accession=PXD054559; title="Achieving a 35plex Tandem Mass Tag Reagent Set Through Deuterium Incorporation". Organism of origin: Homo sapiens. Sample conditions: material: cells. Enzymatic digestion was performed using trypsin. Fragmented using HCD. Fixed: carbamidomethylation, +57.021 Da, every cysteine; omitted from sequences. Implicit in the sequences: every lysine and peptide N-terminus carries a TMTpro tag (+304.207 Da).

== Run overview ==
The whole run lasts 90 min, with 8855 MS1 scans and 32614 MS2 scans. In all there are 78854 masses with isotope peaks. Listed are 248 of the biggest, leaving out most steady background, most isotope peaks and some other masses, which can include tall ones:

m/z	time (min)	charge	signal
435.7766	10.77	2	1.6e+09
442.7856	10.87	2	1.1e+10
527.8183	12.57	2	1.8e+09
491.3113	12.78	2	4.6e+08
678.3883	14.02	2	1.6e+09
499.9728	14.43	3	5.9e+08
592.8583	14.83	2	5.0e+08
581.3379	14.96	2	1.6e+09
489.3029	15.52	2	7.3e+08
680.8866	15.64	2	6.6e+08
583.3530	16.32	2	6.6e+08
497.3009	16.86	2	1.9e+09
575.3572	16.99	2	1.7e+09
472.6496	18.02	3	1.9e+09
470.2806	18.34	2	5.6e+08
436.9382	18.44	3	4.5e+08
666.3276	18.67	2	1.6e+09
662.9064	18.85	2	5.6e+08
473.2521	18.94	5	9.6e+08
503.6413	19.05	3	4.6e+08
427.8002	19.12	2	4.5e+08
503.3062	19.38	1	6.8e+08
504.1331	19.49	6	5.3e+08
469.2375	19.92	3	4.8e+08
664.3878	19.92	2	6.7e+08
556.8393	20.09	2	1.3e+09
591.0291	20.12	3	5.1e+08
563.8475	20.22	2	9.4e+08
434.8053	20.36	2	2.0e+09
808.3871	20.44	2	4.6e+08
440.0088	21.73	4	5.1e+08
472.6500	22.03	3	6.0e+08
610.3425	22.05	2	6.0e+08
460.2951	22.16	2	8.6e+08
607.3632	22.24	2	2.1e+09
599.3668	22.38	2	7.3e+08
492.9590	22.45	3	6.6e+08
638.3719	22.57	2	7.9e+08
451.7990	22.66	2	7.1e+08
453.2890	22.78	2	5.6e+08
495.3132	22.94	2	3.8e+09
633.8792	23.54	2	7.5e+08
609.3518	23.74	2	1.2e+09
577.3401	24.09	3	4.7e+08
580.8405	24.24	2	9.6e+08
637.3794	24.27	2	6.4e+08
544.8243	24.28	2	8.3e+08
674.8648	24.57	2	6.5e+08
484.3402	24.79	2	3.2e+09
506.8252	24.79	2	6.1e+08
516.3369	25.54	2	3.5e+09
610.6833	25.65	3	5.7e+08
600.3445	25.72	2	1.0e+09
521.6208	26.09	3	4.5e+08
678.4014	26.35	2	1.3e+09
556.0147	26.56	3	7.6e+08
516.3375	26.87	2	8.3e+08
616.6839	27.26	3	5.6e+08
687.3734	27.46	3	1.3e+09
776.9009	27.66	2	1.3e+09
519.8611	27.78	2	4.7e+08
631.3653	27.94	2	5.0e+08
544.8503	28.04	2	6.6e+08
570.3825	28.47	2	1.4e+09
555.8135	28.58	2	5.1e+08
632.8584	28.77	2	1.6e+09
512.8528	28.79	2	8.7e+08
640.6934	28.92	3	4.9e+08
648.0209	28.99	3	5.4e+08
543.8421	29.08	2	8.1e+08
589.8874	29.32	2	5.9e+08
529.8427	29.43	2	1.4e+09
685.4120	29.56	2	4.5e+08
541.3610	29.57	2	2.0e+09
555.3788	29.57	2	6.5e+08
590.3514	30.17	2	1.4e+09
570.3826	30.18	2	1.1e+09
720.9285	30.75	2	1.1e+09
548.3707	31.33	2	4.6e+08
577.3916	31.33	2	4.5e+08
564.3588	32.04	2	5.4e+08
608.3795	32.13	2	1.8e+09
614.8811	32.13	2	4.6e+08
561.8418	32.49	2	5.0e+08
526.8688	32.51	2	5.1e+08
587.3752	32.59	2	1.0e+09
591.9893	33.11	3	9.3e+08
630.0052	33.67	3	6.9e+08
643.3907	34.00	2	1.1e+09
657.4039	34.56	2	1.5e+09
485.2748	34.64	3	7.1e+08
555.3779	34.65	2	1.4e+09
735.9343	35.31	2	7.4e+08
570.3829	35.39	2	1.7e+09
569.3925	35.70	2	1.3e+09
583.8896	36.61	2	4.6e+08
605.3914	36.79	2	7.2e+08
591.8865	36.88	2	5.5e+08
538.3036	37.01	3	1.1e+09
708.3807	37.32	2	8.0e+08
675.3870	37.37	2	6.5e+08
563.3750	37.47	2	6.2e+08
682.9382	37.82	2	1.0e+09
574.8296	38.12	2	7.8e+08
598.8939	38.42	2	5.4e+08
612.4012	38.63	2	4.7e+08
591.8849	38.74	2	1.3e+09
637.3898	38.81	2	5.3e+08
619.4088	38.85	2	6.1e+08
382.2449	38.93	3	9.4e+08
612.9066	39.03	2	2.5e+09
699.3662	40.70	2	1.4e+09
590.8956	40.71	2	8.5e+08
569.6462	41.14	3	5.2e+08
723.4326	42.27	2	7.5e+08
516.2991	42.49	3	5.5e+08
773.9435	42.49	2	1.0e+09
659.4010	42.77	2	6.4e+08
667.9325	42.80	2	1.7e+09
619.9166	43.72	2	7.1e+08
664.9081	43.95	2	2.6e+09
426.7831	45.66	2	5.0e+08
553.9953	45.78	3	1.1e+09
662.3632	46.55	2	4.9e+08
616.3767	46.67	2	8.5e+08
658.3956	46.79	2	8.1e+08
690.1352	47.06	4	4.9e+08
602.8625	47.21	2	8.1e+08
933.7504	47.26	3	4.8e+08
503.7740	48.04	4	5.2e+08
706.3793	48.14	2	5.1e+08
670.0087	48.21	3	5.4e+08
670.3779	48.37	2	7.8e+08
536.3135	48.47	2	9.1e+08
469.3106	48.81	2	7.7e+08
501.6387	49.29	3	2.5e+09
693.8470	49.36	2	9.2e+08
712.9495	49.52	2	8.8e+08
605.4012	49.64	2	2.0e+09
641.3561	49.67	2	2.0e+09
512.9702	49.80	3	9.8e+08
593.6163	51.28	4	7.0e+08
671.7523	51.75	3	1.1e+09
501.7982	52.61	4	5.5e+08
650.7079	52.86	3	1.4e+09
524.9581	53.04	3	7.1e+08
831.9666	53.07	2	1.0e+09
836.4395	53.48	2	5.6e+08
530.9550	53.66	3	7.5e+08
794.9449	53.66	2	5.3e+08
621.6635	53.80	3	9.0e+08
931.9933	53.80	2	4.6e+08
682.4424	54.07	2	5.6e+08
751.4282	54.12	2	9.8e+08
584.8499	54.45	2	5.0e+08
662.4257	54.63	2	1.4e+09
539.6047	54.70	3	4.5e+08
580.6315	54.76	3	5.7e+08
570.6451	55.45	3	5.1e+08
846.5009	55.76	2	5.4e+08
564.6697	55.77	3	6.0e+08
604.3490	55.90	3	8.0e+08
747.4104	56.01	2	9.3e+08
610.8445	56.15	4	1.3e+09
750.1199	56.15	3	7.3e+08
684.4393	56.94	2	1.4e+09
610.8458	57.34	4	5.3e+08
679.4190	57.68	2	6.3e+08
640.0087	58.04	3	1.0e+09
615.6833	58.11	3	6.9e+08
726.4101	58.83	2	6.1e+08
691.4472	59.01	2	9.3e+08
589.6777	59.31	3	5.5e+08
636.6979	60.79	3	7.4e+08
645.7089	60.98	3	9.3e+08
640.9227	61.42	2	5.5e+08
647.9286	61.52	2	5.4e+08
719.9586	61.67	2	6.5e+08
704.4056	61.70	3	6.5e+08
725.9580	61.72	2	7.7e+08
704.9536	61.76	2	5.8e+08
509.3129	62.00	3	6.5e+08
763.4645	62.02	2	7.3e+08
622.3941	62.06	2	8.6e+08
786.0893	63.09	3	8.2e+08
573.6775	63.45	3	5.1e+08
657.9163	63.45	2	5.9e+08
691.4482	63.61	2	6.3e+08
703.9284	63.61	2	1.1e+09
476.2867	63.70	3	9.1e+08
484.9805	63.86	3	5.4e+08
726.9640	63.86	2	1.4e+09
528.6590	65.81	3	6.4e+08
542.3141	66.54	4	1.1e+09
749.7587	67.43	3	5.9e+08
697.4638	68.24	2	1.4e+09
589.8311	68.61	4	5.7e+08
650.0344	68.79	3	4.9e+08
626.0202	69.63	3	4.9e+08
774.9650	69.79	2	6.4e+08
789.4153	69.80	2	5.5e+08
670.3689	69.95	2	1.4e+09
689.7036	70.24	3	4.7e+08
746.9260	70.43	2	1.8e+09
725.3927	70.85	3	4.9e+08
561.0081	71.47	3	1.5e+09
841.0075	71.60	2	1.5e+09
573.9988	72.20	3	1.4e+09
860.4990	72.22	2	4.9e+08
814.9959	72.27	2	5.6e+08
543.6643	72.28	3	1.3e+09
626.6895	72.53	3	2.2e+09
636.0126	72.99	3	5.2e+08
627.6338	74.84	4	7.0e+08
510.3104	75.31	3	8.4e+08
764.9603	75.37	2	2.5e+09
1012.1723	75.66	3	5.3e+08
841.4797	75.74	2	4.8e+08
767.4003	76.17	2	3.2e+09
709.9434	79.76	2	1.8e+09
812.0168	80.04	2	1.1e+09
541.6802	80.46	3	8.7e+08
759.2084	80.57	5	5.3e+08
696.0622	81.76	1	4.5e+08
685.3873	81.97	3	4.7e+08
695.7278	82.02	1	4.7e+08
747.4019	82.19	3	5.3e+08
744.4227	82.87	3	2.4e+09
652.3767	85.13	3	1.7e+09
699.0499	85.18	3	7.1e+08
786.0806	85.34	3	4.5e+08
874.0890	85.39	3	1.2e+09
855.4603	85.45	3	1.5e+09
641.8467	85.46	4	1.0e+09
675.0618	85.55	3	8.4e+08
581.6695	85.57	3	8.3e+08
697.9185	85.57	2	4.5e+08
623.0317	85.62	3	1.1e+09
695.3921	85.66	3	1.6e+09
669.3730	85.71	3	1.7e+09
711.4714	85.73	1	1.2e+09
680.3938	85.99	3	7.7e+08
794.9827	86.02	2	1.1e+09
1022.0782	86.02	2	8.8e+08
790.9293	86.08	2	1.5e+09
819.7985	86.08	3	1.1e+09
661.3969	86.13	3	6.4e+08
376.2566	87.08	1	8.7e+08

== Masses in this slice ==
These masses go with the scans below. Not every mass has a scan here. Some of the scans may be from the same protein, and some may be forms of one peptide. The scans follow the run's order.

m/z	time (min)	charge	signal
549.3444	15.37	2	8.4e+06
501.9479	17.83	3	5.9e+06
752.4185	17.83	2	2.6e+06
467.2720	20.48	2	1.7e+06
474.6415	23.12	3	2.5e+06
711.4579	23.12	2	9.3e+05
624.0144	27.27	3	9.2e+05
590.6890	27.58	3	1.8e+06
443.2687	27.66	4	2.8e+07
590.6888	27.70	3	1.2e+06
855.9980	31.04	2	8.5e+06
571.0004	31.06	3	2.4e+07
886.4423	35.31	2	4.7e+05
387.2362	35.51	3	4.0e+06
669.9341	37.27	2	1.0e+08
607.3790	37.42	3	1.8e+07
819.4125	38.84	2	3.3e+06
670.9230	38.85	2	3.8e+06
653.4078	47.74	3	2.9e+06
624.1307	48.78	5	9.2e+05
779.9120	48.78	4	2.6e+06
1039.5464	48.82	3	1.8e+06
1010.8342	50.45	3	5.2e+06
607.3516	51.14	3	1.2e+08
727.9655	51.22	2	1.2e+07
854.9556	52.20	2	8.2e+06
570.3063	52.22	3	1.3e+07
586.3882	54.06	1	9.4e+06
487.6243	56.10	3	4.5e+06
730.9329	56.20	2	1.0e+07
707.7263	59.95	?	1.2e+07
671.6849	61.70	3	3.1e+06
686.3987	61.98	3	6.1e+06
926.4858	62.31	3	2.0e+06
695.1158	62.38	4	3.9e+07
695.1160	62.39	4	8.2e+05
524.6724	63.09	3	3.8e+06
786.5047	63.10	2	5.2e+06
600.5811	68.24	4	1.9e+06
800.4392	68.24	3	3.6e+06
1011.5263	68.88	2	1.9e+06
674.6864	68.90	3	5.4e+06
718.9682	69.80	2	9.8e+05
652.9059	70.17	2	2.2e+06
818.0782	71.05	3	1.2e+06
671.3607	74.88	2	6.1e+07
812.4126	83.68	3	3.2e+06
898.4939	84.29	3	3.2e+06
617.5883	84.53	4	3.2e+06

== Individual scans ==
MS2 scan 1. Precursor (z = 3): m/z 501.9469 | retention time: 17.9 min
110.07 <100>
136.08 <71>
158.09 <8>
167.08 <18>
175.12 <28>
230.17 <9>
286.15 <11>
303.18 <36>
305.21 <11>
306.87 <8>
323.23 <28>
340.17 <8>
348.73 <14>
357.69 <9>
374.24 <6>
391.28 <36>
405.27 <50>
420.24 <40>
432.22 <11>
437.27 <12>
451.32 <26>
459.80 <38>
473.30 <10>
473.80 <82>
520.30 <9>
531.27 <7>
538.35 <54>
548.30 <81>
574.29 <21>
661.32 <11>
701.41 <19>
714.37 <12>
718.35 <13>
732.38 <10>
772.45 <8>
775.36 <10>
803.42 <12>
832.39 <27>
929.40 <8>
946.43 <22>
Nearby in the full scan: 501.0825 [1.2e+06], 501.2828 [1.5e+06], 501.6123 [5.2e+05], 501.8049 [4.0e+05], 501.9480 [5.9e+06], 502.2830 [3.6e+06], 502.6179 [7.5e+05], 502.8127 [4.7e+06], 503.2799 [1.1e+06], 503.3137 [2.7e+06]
Best hit: DQPSAYSK
Confidence: very high
Not ruled out: n/a
From: Elongation factor Ts, mitochondrial (TSFM, P43897)
Identified fragments: b2 548.30, immonium Y 136.08, y2 538.35, b1 420.24, y1 451.32, y3 701.41, b5 803.42, b4-H2O 714.37, intact tag 305.21, b4 732.38, a2 520.30, y4 772.45, b2-NH3 531.27

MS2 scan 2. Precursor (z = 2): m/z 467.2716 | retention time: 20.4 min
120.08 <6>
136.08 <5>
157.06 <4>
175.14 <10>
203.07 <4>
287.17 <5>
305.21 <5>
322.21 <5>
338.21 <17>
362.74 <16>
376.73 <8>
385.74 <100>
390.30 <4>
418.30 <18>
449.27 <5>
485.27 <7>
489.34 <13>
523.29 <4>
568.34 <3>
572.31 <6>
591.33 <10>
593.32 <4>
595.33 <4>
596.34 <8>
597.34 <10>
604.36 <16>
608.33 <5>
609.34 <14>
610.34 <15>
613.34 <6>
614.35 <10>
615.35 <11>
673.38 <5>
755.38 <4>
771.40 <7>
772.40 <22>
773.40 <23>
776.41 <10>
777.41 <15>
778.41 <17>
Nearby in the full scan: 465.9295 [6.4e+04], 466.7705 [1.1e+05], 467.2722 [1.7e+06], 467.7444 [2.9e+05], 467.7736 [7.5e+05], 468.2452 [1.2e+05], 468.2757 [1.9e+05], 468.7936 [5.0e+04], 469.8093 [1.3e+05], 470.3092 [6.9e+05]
Best hit: unknown

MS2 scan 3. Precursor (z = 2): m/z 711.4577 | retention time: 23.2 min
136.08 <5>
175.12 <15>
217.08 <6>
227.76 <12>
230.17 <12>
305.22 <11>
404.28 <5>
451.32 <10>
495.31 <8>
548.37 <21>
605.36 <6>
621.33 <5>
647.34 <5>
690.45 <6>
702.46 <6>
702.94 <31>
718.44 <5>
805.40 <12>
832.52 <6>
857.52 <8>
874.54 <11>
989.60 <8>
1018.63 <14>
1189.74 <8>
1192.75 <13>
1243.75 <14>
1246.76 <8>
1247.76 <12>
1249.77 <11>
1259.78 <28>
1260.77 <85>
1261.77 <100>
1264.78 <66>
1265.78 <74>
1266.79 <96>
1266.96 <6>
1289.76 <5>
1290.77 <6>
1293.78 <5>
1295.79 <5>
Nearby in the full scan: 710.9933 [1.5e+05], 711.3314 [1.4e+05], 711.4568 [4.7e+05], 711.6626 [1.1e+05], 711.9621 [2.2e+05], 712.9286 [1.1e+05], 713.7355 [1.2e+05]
Best hit: VNSLRPK
Confidence: high
Not ruled out: n/a
From: G-patch domain and KOW motifs-containing protein (GPKOW, Q92917)
Identified fragments: parent-NH3^2 702.94, y2 548.37, y6 1018.63, intact tag 305.22, b5 874.54, y1 451.32, b5-NH3 857.52, b3 605.36, parent-H2O^2 702.46, b4 718.44, b1 404.28

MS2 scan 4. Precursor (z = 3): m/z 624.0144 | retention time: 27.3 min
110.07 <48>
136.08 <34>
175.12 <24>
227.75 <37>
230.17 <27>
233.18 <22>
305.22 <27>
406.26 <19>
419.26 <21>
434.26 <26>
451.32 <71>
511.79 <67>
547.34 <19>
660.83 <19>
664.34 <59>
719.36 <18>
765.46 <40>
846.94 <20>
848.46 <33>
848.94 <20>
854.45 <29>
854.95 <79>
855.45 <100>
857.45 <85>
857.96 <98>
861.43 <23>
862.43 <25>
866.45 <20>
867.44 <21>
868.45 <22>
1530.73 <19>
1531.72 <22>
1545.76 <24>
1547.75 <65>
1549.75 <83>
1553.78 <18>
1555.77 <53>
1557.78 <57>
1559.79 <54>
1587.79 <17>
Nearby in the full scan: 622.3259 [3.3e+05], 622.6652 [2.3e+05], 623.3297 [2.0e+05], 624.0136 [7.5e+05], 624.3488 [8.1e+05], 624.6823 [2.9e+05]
Best hit: no reliable match

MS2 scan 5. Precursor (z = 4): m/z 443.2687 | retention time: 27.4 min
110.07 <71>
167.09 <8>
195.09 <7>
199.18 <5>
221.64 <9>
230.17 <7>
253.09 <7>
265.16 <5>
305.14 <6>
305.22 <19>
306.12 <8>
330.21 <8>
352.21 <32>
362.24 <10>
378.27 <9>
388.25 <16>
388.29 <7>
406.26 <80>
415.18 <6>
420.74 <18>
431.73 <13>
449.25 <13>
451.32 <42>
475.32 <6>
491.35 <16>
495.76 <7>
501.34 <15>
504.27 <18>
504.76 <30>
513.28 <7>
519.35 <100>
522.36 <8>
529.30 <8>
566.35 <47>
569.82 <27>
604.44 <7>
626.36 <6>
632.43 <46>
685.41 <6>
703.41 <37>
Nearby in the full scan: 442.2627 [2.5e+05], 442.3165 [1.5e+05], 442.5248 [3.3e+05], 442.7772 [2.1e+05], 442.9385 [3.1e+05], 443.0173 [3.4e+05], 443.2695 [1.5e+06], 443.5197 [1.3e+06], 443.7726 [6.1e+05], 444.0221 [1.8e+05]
Best hit: TLLLQGHHDK
Confidence: very high
Not ruled out: n/a
From: WD repeat and FYVE domain-containing protein 1 (WDFY1, Q8IWB7)
Identified fragments: b2 519.35, b1 406.26, immonium H 110.07, y2 566.35, b3 632.43, y1 451.32, y3 703.41, y3^2 352.21, y6-NH3^2 504.76, y7^2 569.82, intact tag 305.22, y6-H2O^2 504.27, y4^2 420.74, a2 491.35, b2-H2O 501.34, y5^2 449.25, a1 378.27, int(GH-CO) 167.09, y6^2 513.28, a3 604.44, int(GH) 195.09, int(HD) 253.09, y8^2 626.36

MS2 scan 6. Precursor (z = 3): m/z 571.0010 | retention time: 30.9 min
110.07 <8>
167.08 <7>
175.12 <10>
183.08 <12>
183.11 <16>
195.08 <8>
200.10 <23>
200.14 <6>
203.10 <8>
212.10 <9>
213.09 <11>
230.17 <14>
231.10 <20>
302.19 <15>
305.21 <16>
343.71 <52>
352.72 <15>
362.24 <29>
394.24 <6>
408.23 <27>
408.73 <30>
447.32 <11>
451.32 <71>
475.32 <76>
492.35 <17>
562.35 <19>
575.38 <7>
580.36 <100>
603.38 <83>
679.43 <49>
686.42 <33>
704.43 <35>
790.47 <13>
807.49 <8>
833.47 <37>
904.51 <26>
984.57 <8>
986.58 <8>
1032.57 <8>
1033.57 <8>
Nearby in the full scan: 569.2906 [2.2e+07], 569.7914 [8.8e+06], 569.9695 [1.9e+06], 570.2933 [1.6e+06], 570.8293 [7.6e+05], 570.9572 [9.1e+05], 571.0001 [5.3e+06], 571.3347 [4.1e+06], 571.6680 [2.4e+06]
Best hit: GLQTEAQVEK
Confidence: very high
Not ruled out: n/a
From: CTTNBP2 N-terminal-like protein (CTTNBP2NL, Q9P2B4)
Identified fragments: y2 580.36, b3 603.38, b2 475.32, y1 451.32, y3 679.43, b5 833.47, b4 704.43, b4-H2O 686.42, b1 362.24, b6 904.51, int(AQ) 200.10, int(TE) 231.10, y2-H2O 562.35, intact tag 305.21, y4-NH3 790.47, a2 447.32, int(TE-H2O) 213.09, b7 isotope 1033.57, b7 1032.57, int(TE-CO) 203.10, y4 807.49, a3 575.38

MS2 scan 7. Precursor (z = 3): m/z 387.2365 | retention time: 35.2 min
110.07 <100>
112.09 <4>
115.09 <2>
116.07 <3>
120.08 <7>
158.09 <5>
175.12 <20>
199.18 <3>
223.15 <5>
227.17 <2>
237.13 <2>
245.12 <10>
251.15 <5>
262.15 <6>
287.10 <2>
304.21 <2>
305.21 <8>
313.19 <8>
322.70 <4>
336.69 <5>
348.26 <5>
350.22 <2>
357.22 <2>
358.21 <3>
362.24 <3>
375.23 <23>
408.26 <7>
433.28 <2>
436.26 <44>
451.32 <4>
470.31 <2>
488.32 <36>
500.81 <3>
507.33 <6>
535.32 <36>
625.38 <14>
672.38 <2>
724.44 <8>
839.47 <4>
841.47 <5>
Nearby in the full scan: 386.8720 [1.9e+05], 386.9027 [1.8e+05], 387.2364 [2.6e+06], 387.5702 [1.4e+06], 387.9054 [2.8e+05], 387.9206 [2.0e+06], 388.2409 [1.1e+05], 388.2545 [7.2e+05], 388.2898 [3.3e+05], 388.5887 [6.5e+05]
Best hit: MVHLLSR
Confidence: very high
Not ruled out: n/a
From: Negative elongation factor C/D (NELFCD, Q8IXH7)
Identified fragments: immonium H 110.07, b1 436.26, y4 488.32, b2 535.32, y3 375.23, y1 175.12, y5 625.38, y2-NH3 245.12, intact tag 305.21, y6 724.44, y5^2 313.19, a1 408.26, a2 507.33, y2 262.15, int(HL) 251.15, y1-NH3 158.09, b3^2 336.69, int(HL-CO) 223.15, immonium R-NH3 112.09, int(LL-CO) 199.18, y3-NH3 358.21, int(LL) 227.17, b3 672.38, int(VH) 237.13, y3-H2O 357.22, int(VHL) 350.22, y4-H2O 470.31

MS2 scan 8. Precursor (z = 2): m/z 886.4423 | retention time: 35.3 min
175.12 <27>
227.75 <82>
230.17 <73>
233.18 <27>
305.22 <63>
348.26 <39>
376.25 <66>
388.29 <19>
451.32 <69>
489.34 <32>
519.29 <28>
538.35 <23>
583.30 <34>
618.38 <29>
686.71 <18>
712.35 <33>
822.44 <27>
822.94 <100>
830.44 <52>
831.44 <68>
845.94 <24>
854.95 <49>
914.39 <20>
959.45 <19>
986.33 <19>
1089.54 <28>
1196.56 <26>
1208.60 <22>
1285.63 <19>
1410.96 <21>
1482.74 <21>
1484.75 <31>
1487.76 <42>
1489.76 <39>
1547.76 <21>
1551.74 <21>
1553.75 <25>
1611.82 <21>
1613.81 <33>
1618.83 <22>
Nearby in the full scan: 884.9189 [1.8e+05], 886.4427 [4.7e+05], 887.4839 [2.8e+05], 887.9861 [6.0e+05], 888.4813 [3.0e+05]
Best hit: no peptide assigned

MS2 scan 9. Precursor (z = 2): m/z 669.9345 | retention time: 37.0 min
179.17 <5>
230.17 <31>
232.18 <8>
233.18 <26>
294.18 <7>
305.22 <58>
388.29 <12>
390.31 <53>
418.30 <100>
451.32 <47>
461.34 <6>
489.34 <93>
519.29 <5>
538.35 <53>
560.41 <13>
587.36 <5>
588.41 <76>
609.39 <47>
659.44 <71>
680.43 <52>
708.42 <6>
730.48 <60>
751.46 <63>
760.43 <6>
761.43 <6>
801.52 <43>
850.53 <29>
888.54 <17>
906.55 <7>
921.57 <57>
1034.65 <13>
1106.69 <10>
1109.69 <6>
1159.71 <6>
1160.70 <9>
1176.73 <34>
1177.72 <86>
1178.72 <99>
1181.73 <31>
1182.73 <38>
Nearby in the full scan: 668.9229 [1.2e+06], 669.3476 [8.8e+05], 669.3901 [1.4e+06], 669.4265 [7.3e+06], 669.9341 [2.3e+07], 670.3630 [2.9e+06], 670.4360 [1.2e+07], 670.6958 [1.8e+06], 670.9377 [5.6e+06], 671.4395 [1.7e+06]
Best hit: IAVAAASK
Confidence: very high
Not ruled out: n/a
From: Cellular retinoic acid-binding protein 2 (CRABP2, P29373)
Identified fragments: b1 418.30, b2 489.34, b3 588.41, b4 659.44, y5 751.46, b5 730.48, intact tag 305.22, y7 921.57, a1 390.31, y2 538.35, y4 680.43, y3 609.39, y1 451.32, b6 801.52, y6 850.53, b7 888.54, a3 560.41, a2 461.34

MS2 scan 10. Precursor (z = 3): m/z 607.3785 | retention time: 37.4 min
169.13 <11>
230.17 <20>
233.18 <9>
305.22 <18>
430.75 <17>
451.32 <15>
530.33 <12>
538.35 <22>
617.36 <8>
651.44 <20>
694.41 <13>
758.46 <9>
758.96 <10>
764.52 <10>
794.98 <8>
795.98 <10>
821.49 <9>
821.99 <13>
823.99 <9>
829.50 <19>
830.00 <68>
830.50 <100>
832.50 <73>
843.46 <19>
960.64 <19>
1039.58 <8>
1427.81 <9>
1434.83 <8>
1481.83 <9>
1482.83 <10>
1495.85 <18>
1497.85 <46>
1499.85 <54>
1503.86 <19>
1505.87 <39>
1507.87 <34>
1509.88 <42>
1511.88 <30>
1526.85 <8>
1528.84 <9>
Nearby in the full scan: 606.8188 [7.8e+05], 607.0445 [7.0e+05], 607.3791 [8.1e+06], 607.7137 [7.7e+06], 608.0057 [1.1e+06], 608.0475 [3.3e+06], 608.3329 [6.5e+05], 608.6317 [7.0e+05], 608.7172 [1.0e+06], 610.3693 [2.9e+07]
Best hit: PQSSRPVLLSK
Confidence: very high
Not ruled out: n/a
From: WD repeat and FYVE domain-containing protein 1 (WDFY1, Q8IWB7)
Identified fragments: y2 538.35, y3 651.44, b5-NH3 843.46, y6 960.64, intact tag 305.22, b5^2 430.75, y1 451.32, b2 530.33, y4 764.52, b7-NH3 1039.58, b3 617.36

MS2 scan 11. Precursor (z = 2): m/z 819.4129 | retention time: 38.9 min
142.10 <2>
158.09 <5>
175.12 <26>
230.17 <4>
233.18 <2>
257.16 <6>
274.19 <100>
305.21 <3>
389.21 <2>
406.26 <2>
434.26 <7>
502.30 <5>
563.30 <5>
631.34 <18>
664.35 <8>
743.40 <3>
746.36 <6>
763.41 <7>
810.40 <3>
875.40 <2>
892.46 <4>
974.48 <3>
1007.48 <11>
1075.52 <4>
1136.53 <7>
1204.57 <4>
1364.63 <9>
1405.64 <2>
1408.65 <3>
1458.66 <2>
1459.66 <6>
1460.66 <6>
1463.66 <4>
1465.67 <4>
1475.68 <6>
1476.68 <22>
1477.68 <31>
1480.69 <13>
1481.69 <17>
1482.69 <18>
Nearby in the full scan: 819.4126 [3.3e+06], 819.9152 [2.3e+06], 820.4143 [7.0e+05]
Best hit: EETVEDEIDVR
Confidence: very high
Not ruled out: n/a
From: MORC family CW-type zinc finger protein 3 (MORC3, Q14149)
Identified fragments: y2 274.19, y1 175.12, y5 631.34, b6 1007.48, b9 1364.63, b3 664.35, b1 434.26, b4 763.41, b7 1136.53, y2-NH3 257.16, y6 746.36, y4 502.30, y1-NH3 158.09, b2 563.30, y10 1204.57, b5 892.46, y9 1075.52, intact tag 305.21, y8 974.48, parent-H2O^2 810.40, y3 389.21, y7 875.40, a1 406.26

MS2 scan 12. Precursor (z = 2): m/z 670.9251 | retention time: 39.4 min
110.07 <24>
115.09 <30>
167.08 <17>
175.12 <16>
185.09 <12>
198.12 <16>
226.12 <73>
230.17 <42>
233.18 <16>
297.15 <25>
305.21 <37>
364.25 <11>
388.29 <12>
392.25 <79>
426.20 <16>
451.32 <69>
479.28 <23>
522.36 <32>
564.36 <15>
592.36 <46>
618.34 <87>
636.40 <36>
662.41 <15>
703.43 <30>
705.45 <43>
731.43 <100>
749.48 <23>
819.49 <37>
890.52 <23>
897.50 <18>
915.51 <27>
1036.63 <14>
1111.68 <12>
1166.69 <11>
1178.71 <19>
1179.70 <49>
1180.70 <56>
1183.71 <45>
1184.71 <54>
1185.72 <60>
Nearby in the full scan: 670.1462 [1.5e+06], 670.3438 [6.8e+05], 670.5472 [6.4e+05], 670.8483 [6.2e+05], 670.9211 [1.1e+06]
Best hit: SSILNAK
Confidence: low
Not ruled out: SSLLNAK [very low]
The sequence fits with Ile and with Leu.
From: MORC family CW-type zinc finger protein 3 (MORC3, Q14149) (or a close relative)
Identified fragments under the best match: b1 392.25, y1 451.32, b3 592.36, b4 705.45, intact tag 305.21, b5 819.49, y3 636.40, y2 522.36, b2 479.28, y4 749.48, b6 890.52, parent-NH3^2 662.41, a1 364.25

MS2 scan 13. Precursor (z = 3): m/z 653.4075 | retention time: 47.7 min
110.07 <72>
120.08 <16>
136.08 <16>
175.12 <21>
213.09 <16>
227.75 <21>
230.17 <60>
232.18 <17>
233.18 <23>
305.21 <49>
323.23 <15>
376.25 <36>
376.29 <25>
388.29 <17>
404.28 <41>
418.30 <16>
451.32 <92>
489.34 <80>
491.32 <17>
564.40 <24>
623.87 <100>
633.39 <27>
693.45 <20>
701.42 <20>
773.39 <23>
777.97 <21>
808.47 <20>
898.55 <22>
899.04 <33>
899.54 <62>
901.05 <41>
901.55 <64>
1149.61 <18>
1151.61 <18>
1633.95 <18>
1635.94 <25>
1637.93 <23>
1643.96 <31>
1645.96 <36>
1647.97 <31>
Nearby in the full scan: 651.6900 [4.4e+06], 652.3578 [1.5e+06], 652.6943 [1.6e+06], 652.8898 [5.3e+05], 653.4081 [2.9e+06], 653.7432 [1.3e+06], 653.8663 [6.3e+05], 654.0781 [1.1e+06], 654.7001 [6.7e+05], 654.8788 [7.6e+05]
Best hit: VSINKDELK
Confidence: very high
Not ruled out: n/a
From: Negative elongation factor C/D (NELFCD, Q8IXH7)
Identified fragments: y1 451.32, intact tag 305.21, b1 404.28, b6^2 633.39, a1 376.29, y2 564.40, y8^2 777.97, y4 808.47, y3 693.45, b4-NH3 701.42, b2 491.32

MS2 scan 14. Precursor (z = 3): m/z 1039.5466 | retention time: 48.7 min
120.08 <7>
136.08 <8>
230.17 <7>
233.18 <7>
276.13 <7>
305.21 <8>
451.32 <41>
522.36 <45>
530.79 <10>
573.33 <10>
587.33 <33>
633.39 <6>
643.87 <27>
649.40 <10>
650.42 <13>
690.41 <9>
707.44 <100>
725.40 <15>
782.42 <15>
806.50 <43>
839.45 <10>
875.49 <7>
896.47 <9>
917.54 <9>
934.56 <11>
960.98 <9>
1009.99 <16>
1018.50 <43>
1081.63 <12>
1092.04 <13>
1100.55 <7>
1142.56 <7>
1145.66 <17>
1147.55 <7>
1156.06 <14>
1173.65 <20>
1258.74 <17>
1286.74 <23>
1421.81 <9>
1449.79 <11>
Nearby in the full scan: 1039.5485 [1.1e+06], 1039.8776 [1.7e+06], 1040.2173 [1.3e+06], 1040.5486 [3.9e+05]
Best hit: TSRPENAIIYNNNEDFQVGQAK
Confidence: very high
Not ruled out: n/a
From: Transketolase (TKT, P29401)
Identified fragments: y4 707.44, y2 522.36, b15^2 1018.50, y5 806.50, y1 451.32, b8^2 587.33, b9^2 643.87, b9 1286.74, b8 1173.65, a8 1145.66, a9 1258.74, b15-NH3^2 1009.99, b10^2 725.40, b11^2 782.42, b17^2 1156.06, y3 650.42, b16^2 1092.04, y7 1081.63, y6 934.56, b10 1449.79, b12^2 839.45, b7^2 530.79, b3 649.40, b13^2 896.47, a10 1421.81, y6-NH3 917.54, y4-NH3 690.41, b14^2 960.98, intact tag 305.21, immonium Y 136.08, immonium F 120.08, b5 875.49, int(FQ) 276.13, b17-NH3^2 1147.55, y3-NH3 633.39

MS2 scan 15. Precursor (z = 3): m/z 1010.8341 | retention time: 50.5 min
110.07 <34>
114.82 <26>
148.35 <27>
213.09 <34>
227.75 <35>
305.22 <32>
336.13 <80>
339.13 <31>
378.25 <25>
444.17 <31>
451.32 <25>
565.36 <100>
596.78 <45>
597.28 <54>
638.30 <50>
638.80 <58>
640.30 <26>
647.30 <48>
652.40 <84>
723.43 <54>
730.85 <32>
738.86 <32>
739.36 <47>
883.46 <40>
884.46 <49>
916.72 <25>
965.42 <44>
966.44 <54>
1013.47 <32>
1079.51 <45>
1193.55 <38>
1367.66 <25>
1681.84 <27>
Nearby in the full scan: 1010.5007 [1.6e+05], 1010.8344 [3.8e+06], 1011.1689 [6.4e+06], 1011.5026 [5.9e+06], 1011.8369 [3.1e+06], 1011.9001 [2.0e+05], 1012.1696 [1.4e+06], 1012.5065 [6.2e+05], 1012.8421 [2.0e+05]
Best hit: unknown

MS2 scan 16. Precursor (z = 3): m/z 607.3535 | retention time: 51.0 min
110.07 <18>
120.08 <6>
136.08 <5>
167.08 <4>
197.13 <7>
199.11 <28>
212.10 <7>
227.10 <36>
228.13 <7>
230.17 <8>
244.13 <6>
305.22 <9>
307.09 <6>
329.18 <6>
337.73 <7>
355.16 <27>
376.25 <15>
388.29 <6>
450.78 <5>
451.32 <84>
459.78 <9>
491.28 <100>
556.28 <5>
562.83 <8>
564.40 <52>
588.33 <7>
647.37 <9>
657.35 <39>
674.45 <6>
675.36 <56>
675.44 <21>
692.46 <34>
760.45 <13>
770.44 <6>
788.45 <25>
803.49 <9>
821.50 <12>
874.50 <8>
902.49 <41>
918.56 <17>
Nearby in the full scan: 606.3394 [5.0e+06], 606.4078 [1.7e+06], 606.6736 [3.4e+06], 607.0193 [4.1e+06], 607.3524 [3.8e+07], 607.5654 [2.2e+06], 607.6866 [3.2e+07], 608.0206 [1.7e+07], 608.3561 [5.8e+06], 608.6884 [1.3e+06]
Best hit: ADPSLNPEQLK
Confidence: very high
Not ruled out: n/a
From: Protein kinase C and casein kinase substrate in neurons protein 2 (PACSIN2, Q9UNF0)
Identified fragments: b2 491.28, y1 451.32, b4 675.36, y2 564.40, b6 902.49, b4-H2O 657.35, int(PE) 227.10, y3 692.46, int(PE-CO) 199.11, int(PEQ) 355.16, b5 788.45, y3-NH3 675.44, y5 918.56, b1 376.25, a5 760.45, y4 821.50, y5^2 459.78, y4-H2O 803.49, a4 647.37, intact tag 305.22, a6 874.50, int(LN) 228.13, int(NP) 212.10, b3 588.33, y3-H2O 674.45, b5-H2O 770.44, y5-H2O^2 450.78

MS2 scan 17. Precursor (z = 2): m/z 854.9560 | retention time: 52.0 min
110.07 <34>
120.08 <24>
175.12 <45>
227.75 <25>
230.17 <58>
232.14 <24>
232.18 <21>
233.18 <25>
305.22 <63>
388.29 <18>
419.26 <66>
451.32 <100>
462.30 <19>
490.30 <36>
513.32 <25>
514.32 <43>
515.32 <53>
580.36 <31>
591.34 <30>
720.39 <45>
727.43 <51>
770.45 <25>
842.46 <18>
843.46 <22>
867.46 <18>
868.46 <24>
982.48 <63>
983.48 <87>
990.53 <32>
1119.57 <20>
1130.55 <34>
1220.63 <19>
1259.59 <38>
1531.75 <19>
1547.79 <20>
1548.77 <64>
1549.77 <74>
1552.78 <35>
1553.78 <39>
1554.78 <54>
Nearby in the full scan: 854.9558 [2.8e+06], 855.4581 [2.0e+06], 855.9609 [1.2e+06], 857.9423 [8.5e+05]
Best hit: NATEFDFEK
Confidence: very high
Not ruled out: n/a
From: MORC family CW-type zinc finger protein 3 (MORC3, Q14149)
Identified fragments: y1 451.32, b1 419.26, b6 982.48, intact tag 305.22, y3 727.43, b4 720.39, b2 490.30, y2 580.36, b3 591.34, immonium F 120.08, a2 462.30, y4 842.46, b5 867.46

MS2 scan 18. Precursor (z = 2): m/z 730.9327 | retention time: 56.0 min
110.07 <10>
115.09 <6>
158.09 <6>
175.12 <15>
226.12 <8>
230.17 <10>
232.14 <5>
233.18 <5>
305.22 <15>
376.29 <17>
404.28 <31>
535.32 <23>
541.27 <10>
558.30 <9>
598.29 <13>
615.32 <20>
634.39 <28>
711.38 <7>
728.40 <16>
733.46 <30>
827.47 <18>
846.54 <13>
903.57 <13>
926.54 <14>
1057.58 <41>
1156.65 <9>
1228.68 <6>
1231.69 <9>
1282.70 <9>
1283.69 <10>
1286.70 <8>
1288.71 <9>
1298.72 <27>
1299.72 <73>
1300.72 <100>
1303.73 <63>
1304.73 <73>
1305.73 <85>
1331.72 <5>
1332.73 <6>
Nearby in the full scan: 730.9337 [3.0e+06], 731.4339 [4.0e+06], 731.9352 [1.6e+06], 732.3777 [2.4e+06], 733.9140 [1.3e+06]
Best hit: VMVVLGPQTGR
Confidence: very high
Not ruled out: n/a
From: G-patch domain and KOW motifs-containing protein (GPKOW, Q92917)
Identified fragments: y10 1057.58, b1 404.28, b4 733.46, b3 634.39, b2 535.32, y6 615.32, y8 827.47, a1 376.29, y7 728.40, intact tag 305.22, y1 175.12, y9 926.54, y6-NH3 598.29, b6 903.57, b5 846.54, y5-NH3 541.27, y5 558.30, y7-NH3 711.38, y1-NH3 158.09, y2 232.14

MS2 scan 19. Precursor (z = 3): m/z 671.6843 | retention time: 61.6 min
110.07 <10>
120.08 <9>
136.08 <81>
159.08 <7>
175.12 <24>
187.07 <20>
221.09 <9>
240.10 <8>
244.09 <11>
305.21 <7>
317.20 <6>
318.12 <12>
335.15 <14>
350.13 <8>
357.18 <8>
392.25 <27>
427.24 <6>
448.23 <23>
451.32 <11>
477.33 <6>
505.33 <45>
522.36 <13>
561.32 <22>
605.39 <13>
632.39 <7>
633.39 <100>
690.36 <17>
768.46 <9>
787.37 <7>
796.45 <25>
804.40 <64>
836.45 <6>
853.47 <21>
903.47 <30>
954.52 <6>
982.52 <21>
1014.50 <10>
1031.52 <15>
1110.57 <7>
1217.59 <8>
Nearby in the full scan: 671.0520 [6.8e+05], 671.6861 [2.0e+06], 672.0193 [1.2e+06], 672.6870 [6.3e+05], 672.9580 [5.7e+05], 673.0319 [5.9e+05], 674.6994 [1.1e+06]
Best hit: SLQYGEQVNEILCR
Confidence: very high
Not ruled out: n/a
From: DnaJ homolog subfamily C member 13 (DNAJC13, O75165)
Identified fragments: b3 633.39, immonium Y 136.08, y6 804.40, b2 505.33, y7 903.47, b1 392.25, b4 796.45, y1 175.12, y3 448.23, y4 561.32, b6 982.52, b5 853.47, int(GE) 187.07, y5 690.36, y8 1031.52, y2 335.15, a3 605.39, y2-NH3 318.12, int(NE) 244.09, y8-NH3 1014.50, int(YG) 221.09, a4 768.46, int(YGE) 350.13, int(EQV) 357.18, y10 1217.59, y6-NH3 787.37, b7 1110.57, intact tag 305.21, int(GE-CO) 159.08, a6 954.52, a2 477.33, b5-NH3 836.45

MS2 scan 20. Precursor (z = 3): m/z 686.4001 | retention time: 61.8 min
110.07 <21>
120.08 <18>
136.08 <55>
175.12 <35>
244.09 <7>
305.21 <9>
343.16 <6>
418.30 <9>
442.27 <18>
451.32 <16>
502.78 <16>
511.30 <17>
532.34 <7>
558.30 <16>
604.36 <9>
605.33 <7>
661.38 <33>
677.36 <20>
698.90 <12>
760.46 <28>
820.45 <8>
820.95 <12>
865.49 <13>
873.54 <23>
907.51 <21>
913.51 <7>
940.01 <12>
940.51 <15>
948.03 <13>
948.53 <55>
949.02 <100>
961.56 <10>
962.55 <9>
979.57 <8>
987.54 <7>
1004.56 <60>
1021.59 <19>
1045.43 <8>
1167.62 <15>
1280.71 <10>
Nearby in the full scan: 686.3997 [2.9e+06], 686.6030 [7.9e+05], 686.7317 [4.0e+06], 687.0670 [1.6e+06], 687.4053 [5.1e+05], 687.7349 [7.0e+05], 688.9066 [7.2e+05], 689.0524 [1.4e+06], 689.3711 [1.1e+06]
Best hit: LNEVLYPPLRPSQAR
Confidence: very high
Not ruled out: n/a
From: 1-phosphatidylinositol 4,5-bisphosphate phosphodiesterase beta-3 (PLCB3, Q01970)
Identified fragments: y9-NH3 1004.56, immonium Y 136.08, y1 175.12, b3 661.38, b4 760.46, b5 873.54, y8-NH3 907.51, y9 1021.59, y9^2 511.30, y5 558.30, y9-NH3^2 502.78, y10-NH3 1167.62, y12^2 698.90, y14^2 isotope 820.95, y11-NH3 1280.71, intact tag 305.21, b1 418.30, y14^2 820.45, b2 532.34, int(NE) 244.09, int(NEV) 343.16

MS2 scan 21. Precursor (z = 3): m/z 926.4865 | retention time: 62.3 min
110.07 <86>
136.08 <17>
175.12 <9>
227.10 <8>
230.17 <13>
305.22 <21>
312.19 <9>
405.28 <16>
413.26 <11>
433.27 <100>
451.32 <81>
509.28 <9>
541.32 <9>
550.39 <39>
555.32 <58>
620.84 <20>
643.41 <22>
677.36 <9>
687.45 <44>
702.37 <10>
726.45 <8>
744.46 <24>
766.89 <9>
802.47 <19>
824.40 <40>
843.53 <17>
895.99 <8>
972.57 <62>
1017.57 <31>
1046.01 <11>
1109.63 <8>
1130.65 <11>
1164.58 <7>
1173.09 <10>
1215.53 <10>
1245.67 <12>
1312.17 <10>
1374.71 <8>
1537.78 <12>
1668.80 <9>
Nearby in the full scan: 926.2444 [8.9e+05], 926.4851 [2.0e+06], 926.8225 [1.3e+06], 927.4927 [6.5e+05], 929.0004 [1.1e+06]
Best hit: QPLTVEHMYEDISQDHVK
Confidence: very high
Not ruled out: n/a
From: Ubiquitin-like-conjugating enzyme ATG3 (ATG3, Q9NT62)
Identified fragments: b1 433.27, immonium H 110.07, y1 451.32, b6 972.57, b7^2 555.32, y3 687.45, b11^2 824.40, y2 550.39, y6 1017.57, b4 744.46, b3 643.41, intact tag 305.22, b8^2 620.84, y4 802.47, b5 843.53, immonium Y 136.08, a1 405.28, y8 1245.67, y10 1537.78, y7 1130.65, b15^2 1046.01, b9^2 702.37, y17^2 1173.09, int(PLTVEH) 677.36, int(PLT) 312.19, b10^2 766.89, y6^2 509.28, b7 1109.63, b4-H2O 726.45, y9 1374.71, y17-NH3^2 1164.58

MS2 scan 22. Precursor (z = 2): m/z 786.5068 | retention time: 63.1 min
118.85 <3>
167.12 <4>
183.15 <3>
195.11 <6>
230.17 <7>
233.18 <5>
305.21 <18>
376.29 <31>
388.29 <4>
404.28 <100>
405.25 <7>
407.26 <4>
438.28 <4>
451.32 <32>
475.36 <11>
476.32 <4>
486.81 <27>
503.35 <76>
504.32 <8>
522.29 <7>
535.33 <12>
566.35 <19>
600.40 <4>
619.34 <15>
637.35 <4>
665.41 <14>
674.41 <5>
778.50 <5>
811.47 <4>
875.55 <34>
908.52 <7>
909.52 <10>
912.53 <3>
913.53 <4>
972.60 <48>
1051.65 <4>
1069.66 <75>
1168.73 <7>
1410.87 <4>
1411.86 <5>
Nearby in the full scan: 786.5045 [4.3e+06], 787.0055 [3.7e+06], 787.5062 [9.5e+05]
Best hit: VVPPPLVDK
Confidence: very high
Not ruled out: n/a
From: PDZ domain-containing protein 8 (PDZD8, Q8NEN9)
Identified fragments: b1 404.28, b2 503.35, y7 1069.66, y6 972.60, y5 875.55, y1 451.32, a1 376.29, y6^2 486.81, y2 566.35, intact tag 305.21, int(PPPLVD) 619.34, y3 665.41, y7^2 535.33, a2 475.36, int(PPPLV) 504.32, int(PPPL) 405.25, y8 1168.73, int(PPLVD) 522.29, int(PP) 195.11, y4 778.50, b3 600.40, int(PP-CO) 167.12, y5^2 438.28, y7-H2O 1051.65, int(PPLV) 407.26

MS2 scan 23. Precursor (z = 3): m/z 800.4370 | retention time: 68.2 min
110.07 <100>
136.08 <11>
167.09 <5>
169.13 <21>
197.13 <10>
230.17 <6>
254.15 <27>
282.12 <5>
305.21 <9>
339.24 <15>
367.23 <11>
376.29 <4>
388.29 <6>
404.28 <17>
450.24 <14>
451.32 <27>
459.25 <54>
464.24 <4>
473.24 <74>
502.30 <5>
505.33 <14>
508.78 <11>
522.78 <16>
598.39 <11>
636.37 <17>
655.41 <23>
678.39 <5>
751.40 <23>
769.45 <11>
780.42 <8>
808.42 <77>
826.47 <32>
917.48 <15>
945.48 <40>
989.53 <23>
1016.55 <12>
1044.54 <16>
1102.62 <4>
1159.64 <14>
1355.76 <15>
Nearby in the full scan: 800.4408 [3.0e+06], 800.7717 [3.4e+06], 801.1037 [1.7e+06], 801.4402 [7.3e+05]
Best hit: VTMN[Deamidated]GHVPVGLYGNGFK
Confidence: very high
Not ruled out: n/a
From: MORC family CW-type zinc finger protein 3 (MORC3, Q14149)
Identified fragments: immonium H 110.07, b5 808.42, b6^2 473.24, b6 945.48, y5 826.47, int(PVG) 254.15, y1 451.32, b4 751.40, y3 655.41, y6 989.53, int(VP-CO) 169.13, b1 404.28, b3 636.37, b7^2 522.78, b7 1044.54, y10 1355.76, a6 917.48, b2 505.33, y8 1159.64, a7 1016.55, y4 769.45, y2 598.39, immonium Y 136.08, int(PVGL) 367.23, int(VP) 197.13, intact tag 305.21, a5 780.42, y10^2 678.39, a1 376.29, b6-H2O^2 464.24, y7 1102.62

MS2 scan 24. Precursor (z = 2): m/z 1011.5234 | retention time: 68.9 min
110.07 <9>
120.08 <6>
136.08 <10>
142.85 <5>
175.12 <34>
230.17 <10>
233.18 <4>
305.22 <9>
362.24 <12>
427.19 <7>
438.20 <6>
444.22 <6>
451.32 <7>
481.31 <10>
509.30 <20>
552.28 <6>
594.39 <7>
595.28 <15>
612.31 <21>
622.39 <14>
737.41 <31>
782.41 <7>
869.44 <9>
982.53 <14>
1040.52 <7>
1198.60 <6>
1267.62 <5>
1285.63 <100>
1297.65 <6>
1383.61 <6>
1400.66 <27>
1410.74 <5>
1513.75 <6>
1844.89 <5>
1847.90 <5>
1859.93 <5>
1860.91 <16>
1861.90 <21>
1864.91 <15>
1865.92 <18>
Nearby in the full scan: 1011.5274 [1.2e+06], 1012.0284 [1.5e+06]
Best hit: GFLN[Deamidated]SSELSGLPAGPDR
Confidence: very high
Not ruled out: n/a
From: Elongation factor Ts, mitochondrial (TSFM, P43897)
Identified fragments: y13 1285.63, y1 175.12, b4 737.41, y14 1400.66, y6 612.31, b2 509.30, y6-NH3 595.28, b3 622.39, y10 982.53, b1 362.24, a2 481.31, intact tag 305.22, y9 869.44, b7 1040.52, y8 782.41, y4-NH3 427.19, a3 594.39, b10 1297.65, y12 1198.60, y4 444.22, int(PAGPD) 438.20, immonium F 120.08, y15 1513.75, b11 1410.74, y13-H2O 1267.62

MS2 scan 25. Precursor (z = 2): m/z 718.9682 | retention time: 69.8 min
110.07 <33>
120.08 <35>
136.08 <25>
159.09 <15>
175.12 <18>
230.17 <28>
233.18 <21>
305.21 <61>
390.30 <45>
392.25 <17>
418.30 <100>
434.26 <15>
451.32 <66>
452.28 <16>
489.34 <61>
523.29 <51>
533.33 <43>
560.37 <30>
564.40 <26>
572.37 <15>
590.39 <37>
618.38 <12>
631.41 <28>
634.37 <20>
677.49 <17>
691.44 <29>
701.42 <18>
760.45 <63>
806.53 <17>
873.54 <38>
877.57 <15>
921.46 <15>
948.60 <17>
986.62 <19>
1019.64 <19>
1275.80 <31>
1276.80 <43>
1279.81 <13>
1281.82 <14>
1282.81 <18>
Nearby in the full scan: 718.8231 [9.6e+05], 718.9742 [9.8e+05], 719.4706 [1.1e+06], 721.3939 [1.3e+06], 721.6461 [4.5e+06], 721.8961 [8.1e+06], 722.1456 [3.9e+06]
Best hit: LAAAELLK
Confidence: very high
Not ruled out: n/a
From: Transketolase (TKT, P29401)
Identified fragments: b1 418.30, y1 451.32, b5 760.45, intact tag 305.21, b2 489.34, a1 390.30, b6 873.54, b3 560.37, b4 631.41, y2 564.40, b7 986.62, y7 1019.64, y3 677.49, y4 806.53, y6 948.60, y5 877.57

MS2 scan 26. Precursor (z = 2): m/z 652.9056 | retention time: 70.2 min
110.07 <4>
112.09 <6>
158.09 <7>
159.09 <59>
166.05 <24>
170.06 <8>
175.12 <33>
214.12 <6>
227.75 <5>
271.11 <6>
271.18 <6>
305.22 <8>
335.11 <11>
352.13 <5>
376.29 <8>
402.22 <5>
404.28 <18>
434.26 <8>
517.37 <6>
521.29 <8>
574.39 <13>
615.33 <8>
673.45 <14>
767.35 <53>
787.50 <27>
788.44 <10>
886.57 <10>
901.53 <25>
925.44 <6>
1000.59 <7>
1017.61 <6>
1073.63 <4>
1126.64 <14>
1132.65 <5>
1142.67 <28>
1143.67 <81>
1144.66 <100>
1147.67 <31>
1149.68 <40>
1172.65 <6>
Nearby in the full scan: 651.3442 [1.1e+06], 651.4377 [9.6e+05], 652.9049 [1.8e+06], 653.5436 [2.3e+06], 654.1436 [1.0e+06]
Best hit: VLGVNVMLR
Confidence: very high
Not ruled out: n/a
From: Cellular retinoic acid-binding protein 2 (CRABP2, P29373)
Identified fragments: y1 175.12, b5 787.50, y8 901.53, b1 404.28, b4 673.45, b3 574.39, b6 886.57, y7 788.44, a1 376.29, intact tag 305.22, y5-NH3 615.33, y1-NH3 158.09, b7-NH3 1000.59, b2 517.37, y2-NH3 271.18, immonium R-NH3 112.09, b7 1017.61, y3-NH3 402.22

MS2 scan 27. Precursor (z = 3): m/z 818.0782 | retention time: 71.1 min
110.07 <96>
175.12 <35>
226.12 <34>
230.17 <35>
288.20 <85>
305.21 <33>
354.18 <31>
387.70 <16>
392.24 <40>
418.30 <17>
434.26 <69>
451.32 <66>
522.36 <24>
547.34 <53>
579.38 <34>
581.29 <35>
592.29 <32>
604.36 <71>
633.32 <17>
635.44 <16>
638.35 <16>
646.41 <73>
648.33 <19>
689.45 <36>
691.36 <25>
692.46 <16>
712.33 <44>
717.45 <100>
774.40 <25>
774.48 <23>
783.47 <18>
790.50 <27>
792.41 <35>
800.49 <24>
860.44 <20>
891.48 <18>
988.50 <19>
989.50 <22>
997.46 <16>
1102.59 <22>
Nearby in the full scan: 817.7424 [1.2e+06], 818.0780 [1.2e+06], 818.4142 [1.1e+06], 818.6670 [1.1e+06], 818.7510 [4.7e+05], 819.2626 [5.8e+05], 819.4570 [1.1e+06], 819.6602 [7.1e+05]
Best hit: M[Oxidation]EMPSTPQQLQNLTEDIR selected as M+1
Confidence: high
Not ruled out: n/a
From: Laminin subunit beta-1 (LAMB1, P07942)
Identified fragments: y2 288.20, b3 712.33, y1 175.12, b2 581.29, intact tag 305.21, y8 isotope 989.50, y7 860.44, b3-CH4SO 648.33, y8 988.50, y5 633.32, b6 997.46

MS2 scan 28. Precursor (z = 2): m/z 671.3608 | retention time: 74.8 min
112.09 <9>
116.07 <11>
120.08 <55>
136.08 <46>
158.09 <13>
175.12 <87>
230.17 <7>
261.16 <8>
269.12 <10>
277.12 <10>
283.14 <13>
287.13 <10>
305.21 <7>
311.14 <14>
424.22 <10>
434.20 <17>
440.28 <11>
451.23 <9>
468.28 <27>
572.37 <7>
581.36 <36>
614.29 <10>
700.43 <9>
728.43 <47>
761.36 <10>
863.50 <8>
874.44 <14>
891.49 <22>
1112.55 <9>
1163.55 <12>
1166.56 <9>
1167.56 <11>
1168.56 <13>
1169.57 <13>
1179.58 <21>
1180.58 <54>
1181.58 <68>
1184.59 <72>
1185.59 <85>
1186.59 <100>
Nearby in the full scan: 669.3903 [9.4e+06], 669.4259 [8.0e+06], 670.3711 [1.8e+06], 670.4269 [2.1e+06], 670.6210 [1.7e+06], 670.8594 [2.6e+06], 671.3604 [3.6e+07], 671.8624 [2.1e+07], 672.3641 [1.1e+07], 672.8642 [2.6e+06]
Best hit: YLFYFER
Confidence: very high
Not ruled out: n/a
From: E3 ubiquitin-protein ligase ARIH2 (ARIH2, O95376)
Identified fragments: y1 175.12, immonium F 120.08, b3 728.43, immonium Y 136.08, b2 581.36, b1 468.28, b4 891.49, y3-NH3 434.20, y6 874.44, int(FY) 311.14, y1-NH3 158.09, int(FY-CO) 283.14, a1 440.28, y5 761.36, y2-NH3 287.13, int(LFY) 424.22, y4 614.29, int(FE) 277.12, a3 700.43, y3 451.23, immonium R-NH3 112.09, int(LF) 261.16, a4 863.50, intact tag 305.21

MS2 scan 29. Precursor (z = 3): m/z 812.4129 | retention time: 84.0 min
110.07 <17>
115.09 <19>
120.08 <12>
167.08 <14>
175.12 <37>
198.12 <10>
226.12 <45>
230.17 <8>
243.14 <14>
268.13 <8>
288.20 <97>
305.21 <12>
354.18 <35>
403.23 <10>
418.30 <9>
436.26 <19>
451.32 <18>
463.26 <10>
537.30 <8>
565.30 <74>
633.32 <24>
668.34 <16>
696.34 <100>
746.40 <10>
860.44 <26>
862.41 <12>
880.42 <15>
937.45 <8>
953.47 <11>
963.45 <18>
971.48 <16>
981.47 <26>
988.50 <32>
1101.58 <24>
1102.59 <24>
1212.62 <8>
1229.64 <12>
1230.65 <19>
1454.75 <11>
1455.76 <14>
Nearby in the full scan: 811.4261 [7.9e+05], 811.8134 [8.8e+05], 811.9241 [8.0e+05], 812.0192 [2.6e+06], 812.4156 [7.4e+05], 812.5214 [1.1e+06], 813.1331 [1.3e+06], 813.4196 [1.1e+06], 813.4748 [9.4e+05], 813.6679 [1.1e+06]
Best hit: MEMPSTPQQLQNLTEDIR
Confidence: very high
Not ruled out: n/a
From: Laminin subunit beta-1 (LAMB1, P07942)
Identified fragments: b3 696.34, y2 288.20, b2 565.30, int(PQ) 226.12, y1 175.12, int(PQQ) 354.18, y8 988.50, y7 860.44, b6 981.47, y9 isotope 1102.59, y5 633.32, y9 1101.58, b1 436.26, y10 isotope 1230.65, b6-H2O 963.45, y8-NH3 971.48, a3 668.34, b5 880.42, y12 isotope 1455.76, y10 1229.64, intact tag 305.21, b5-H2O 862.41, a6 953.47, y12 1454.75, y3 403.23, int(PQ-CO) 198.12, y6 746.40, y10-NH3 1212.62, a2 537.30

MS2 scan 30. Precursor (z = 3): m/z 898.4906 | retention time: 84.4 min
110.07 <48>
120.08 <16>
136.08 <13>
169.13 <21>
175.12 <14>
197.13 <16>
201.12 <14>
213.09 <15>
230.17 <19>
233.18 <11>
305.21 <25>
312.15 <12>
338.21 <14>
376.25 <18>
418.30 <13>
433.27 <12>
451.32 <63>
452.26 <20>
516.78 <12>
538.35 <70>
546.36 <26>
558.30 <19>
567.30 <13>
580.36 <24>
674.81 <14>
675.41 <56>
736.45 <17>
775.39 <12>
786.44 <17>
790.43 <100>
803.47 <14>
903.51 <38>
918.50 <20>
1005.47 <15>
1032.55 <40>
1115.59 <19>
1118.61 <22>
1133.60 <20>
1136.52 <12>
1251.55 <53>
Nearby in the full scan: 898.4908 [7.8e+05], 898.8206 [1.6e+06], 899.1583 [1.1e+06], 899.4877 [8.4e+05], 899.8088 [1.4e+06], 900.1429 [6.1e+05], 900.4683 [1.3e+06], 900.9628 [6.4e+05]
Best hit: AGIEDIETLESLSLDQHSK
Confidence: very high
Not ruled out: n/a
From: PDZ domain-containing protein 8 (PDZD8, Q8NEN9)
Identified fragments: b5 790.43, y2 538.35, y1 451.32, immonium H 110.07, b7 1032.55, b6 903.51, b3 546.36, intact tag 305.21, y7 1118.61, b8 1133.60, y5 918.50, b8-H2O 1115.59, b1 376.25, y4-NH3 786.44, y4 803.47, int(SL) 201.12, y3^2 338.21, b2 433.27

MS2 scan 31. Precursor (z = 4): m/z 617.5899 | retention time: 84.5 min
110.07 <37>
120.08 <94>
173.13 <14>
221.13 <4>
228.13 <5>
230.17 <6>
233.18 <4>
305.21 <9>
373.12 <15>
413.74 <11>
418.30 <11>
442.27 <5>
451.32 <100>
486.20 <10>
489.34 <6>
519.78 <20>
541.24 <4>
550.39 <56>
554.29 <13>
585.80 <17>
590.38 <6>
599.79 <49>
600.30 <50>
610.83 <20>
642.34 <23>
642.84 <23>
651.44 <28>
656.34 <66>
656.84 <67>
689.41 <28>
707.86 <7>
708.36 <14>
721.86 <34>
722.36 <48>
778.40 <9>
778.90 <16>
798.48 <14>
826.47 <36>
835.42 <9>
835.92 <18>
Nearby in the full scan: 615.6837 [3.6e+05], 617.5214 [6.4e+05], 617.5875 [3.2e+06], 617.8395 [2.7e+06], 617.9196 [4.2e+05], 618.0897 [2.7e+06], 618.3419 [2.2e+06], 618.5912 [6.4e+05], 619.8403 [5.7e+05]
Best hit: LAEAHPDCLMLNFTVK
Confidence: very high
Not ruled out: n/a
From: Negative elongation factor C/D (NELFCD, Q8IXH7)
Identified fragments: y1 451.32, immonium F 120.08, b9^2 isotope 656.84, b9^2 656.34, y2 550.39, b8^2 isotope 600.30, b8^2 599.79, b10^2 isotope 722.36, immonium H 110.07, b5 826.47, b10^2 721.86, y3 651.44, b4 689.41, b7^2 519.78, b12^2 isotope 835.92, b11^2 isotope 778.90, int(PDC) 373.12, a5 798.48, b1 418.30, b5^2 413.74, int(PDCL) 486.20, b12^2 835.42, b11^2 778.40, intact tag 305.21, a3 590.38, b2 489.34, int(LN) 228.13

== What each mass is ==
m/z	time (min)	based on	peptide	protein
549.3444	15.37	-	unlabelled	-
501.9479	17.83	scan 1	DQPSAYSK	TSFM
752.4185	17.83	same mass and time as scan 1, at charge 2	DQPSAYSK	TSFM
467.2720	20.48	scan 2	unlabelled	-
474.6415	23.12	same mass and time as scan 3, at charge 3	VNSLRPK	GPKOW
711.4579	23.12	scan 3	VNSLRPK	GPKOW
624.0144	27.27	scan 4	unlabelled	-
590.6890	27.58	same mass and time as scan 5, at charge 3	TLLLQGHHDK	WDFY1
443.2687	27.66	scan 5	TLLLQGHHDK	WDFY1
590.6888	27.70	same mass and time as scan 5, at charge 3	TLLLQGHHDK	WDFY1
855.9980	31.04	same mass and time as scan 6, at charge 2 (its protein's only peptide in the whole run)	GLQTEAQVEK	CTTNBP2NL (rests on one peptide)
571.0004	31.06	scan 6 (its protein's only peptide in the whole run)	GLQTEAQVEK	CTTNBP2NL (rests on one peptide)
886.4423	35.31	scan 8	unlabelled	-
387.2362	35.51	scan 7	MVHLLSR	NELFCD
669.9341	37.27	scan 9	IAVAAASK	CRABP2
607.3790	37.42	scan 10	PQSSRPVLLSK	WDFY1
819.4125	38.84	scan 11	EETVEDEIDVR	MORC3
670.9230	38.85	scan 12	SSILNAK (I or L uncertain)	MORC3 (or a close relative)
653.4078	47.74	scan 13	VSINKDELK	NELFCD
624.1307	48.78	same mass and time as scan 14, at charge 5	TSRPENAIIYNNNEDFQVGQAK	TKT
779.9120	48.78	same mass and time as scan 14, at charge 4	TSRPENAIIYNNNEDFQVGQAK	TKT
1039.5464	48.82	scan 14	TSRPENAIIYNNNEDFQVGQAK	TKT
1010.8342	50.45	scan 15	unlabelled	-
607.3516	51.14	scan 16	ADPSLNPEQLK	PACSIN2
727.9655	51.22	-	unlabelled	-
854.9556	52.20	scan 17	NATEFDFEK	MORC3
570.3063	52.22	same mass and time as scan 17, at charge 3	NATEFDFEK	MORC3
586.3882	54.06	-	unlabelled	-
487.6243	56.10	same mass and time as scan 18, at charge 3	VMVVLGPQTGR	GPKOW
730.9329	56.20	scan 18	VMVVLGPQTGR	GPKOW
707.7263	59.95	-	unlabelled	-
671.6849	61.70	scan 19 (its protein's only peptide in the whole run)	SLQYGEQVNEILCR	DNAJC13 (rests on one peptide)
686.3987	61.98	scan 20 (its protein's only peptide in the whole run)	LNEVLYPPLRPSQAR	PLCB3 (rests on one peptide)
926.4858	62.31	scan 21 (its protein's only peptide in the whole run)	QPLTVEHMYEDISQDHVK	ATG3 (rests on one peptide)
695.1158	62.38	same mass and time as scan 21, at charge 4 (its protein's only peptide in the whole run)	QPLTVEHMYEDISQDHVK	ATG3 (rests on one peptide)
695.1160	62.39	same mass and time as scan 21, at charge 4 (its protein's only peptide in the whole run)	QPLTVEHMYEDISQDHVK	ATG3 (rests on one peptide)
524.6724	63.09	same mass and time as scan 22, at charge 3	VVPPPLVDK	PDZD8
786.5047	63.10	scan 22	VVPPPLVDK	PDZD8
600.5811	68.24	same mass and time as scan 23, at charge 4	VTMN[Deamidated]GHVPVGLYGNGFK	MORC3
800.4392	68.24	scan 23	VTMN[Deamidated]GHVPVGLYGNGFK	MORC3
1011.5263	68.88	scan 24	GFLN[Deamidated]SSELSGLPAGPDR	TSFM
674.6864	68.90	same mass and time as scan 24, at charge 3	GFLN[Deamidated]SSELSGLPAGPDR	TSFM
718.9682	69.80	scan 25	LAAAELLK	TKT
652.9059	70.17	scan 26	VLGVNVMLR	CRABP2
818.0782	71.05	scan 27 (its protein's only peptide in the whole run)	M[Oxidation]EMPSTPQQLQNLTEDIR selected as M+1	LAMB1 (rests on one peptide)
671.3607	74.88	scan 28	YLFYFER	ARIH2
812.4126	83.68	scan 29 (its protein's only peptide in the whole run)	MEMPSTPQQLQNLTEDIR	LAMB1 (rests on one peptide)
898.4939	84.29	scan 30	AGIEDIETLESLSLDQHSK	PDZD8
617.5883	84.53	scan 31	LAEAHPDCLMLNFTVK	NELFCD

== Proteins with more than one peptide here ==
- Scans 1 and 24: 2 peptides of Elongation factor Ts, mitochondrial (TSFM, P43897). These scans cover residues 154-178 of its 325 residues.
- Scans 3 and 18: 2 peptides of G-patch domain and KOW motifs-containing protein (GPKOW, Q92917). These scans cover residues 195-201 and 422-432 of its 476 residues.
- Scans 5 and 10: 2 peptides of WD repeat and FYVE domain-containing protein 1 (WDFY1, Q8IWB7). These scans cover residues 9-19 and 235-244 of its 410 residues.
- Scans 7, 13 and 31: 3 peptides of Negative elongation factor C/D (NELFCD, Q8IXH7). These scans cover residues 162-177, 376-384 and 500-506 of its 590 residues.
- Scans 9 and 26: 2 peptides of Cellular retinoic acid-binding protein 2 (CRABP2, P29373). These scans cover residues 22-30 and 32-39 of its 138 residues.
- Scans 11, 12, 17 and 23: 4 peptides of MORC family CW-type zinc finger protein 3 (MORC3, Q14149). These scans cover residues 89-105, 206-214, 549-555 and 652-662 of its 939 residues. 1 of the peptides could also come from a close relative.
- Scans 14 and 25: 2 peptides of Transketolase (TKT, P29401). These scans cover residues 472-493 and 516-523 of its 623 residues.
- Scans 22 and 30: 2 peptides of PDZ domain-containing protein 8 (PDZD8, Q8NEN9). These scans cover residues 622-630 and 1096-1114 of its 1154 residues.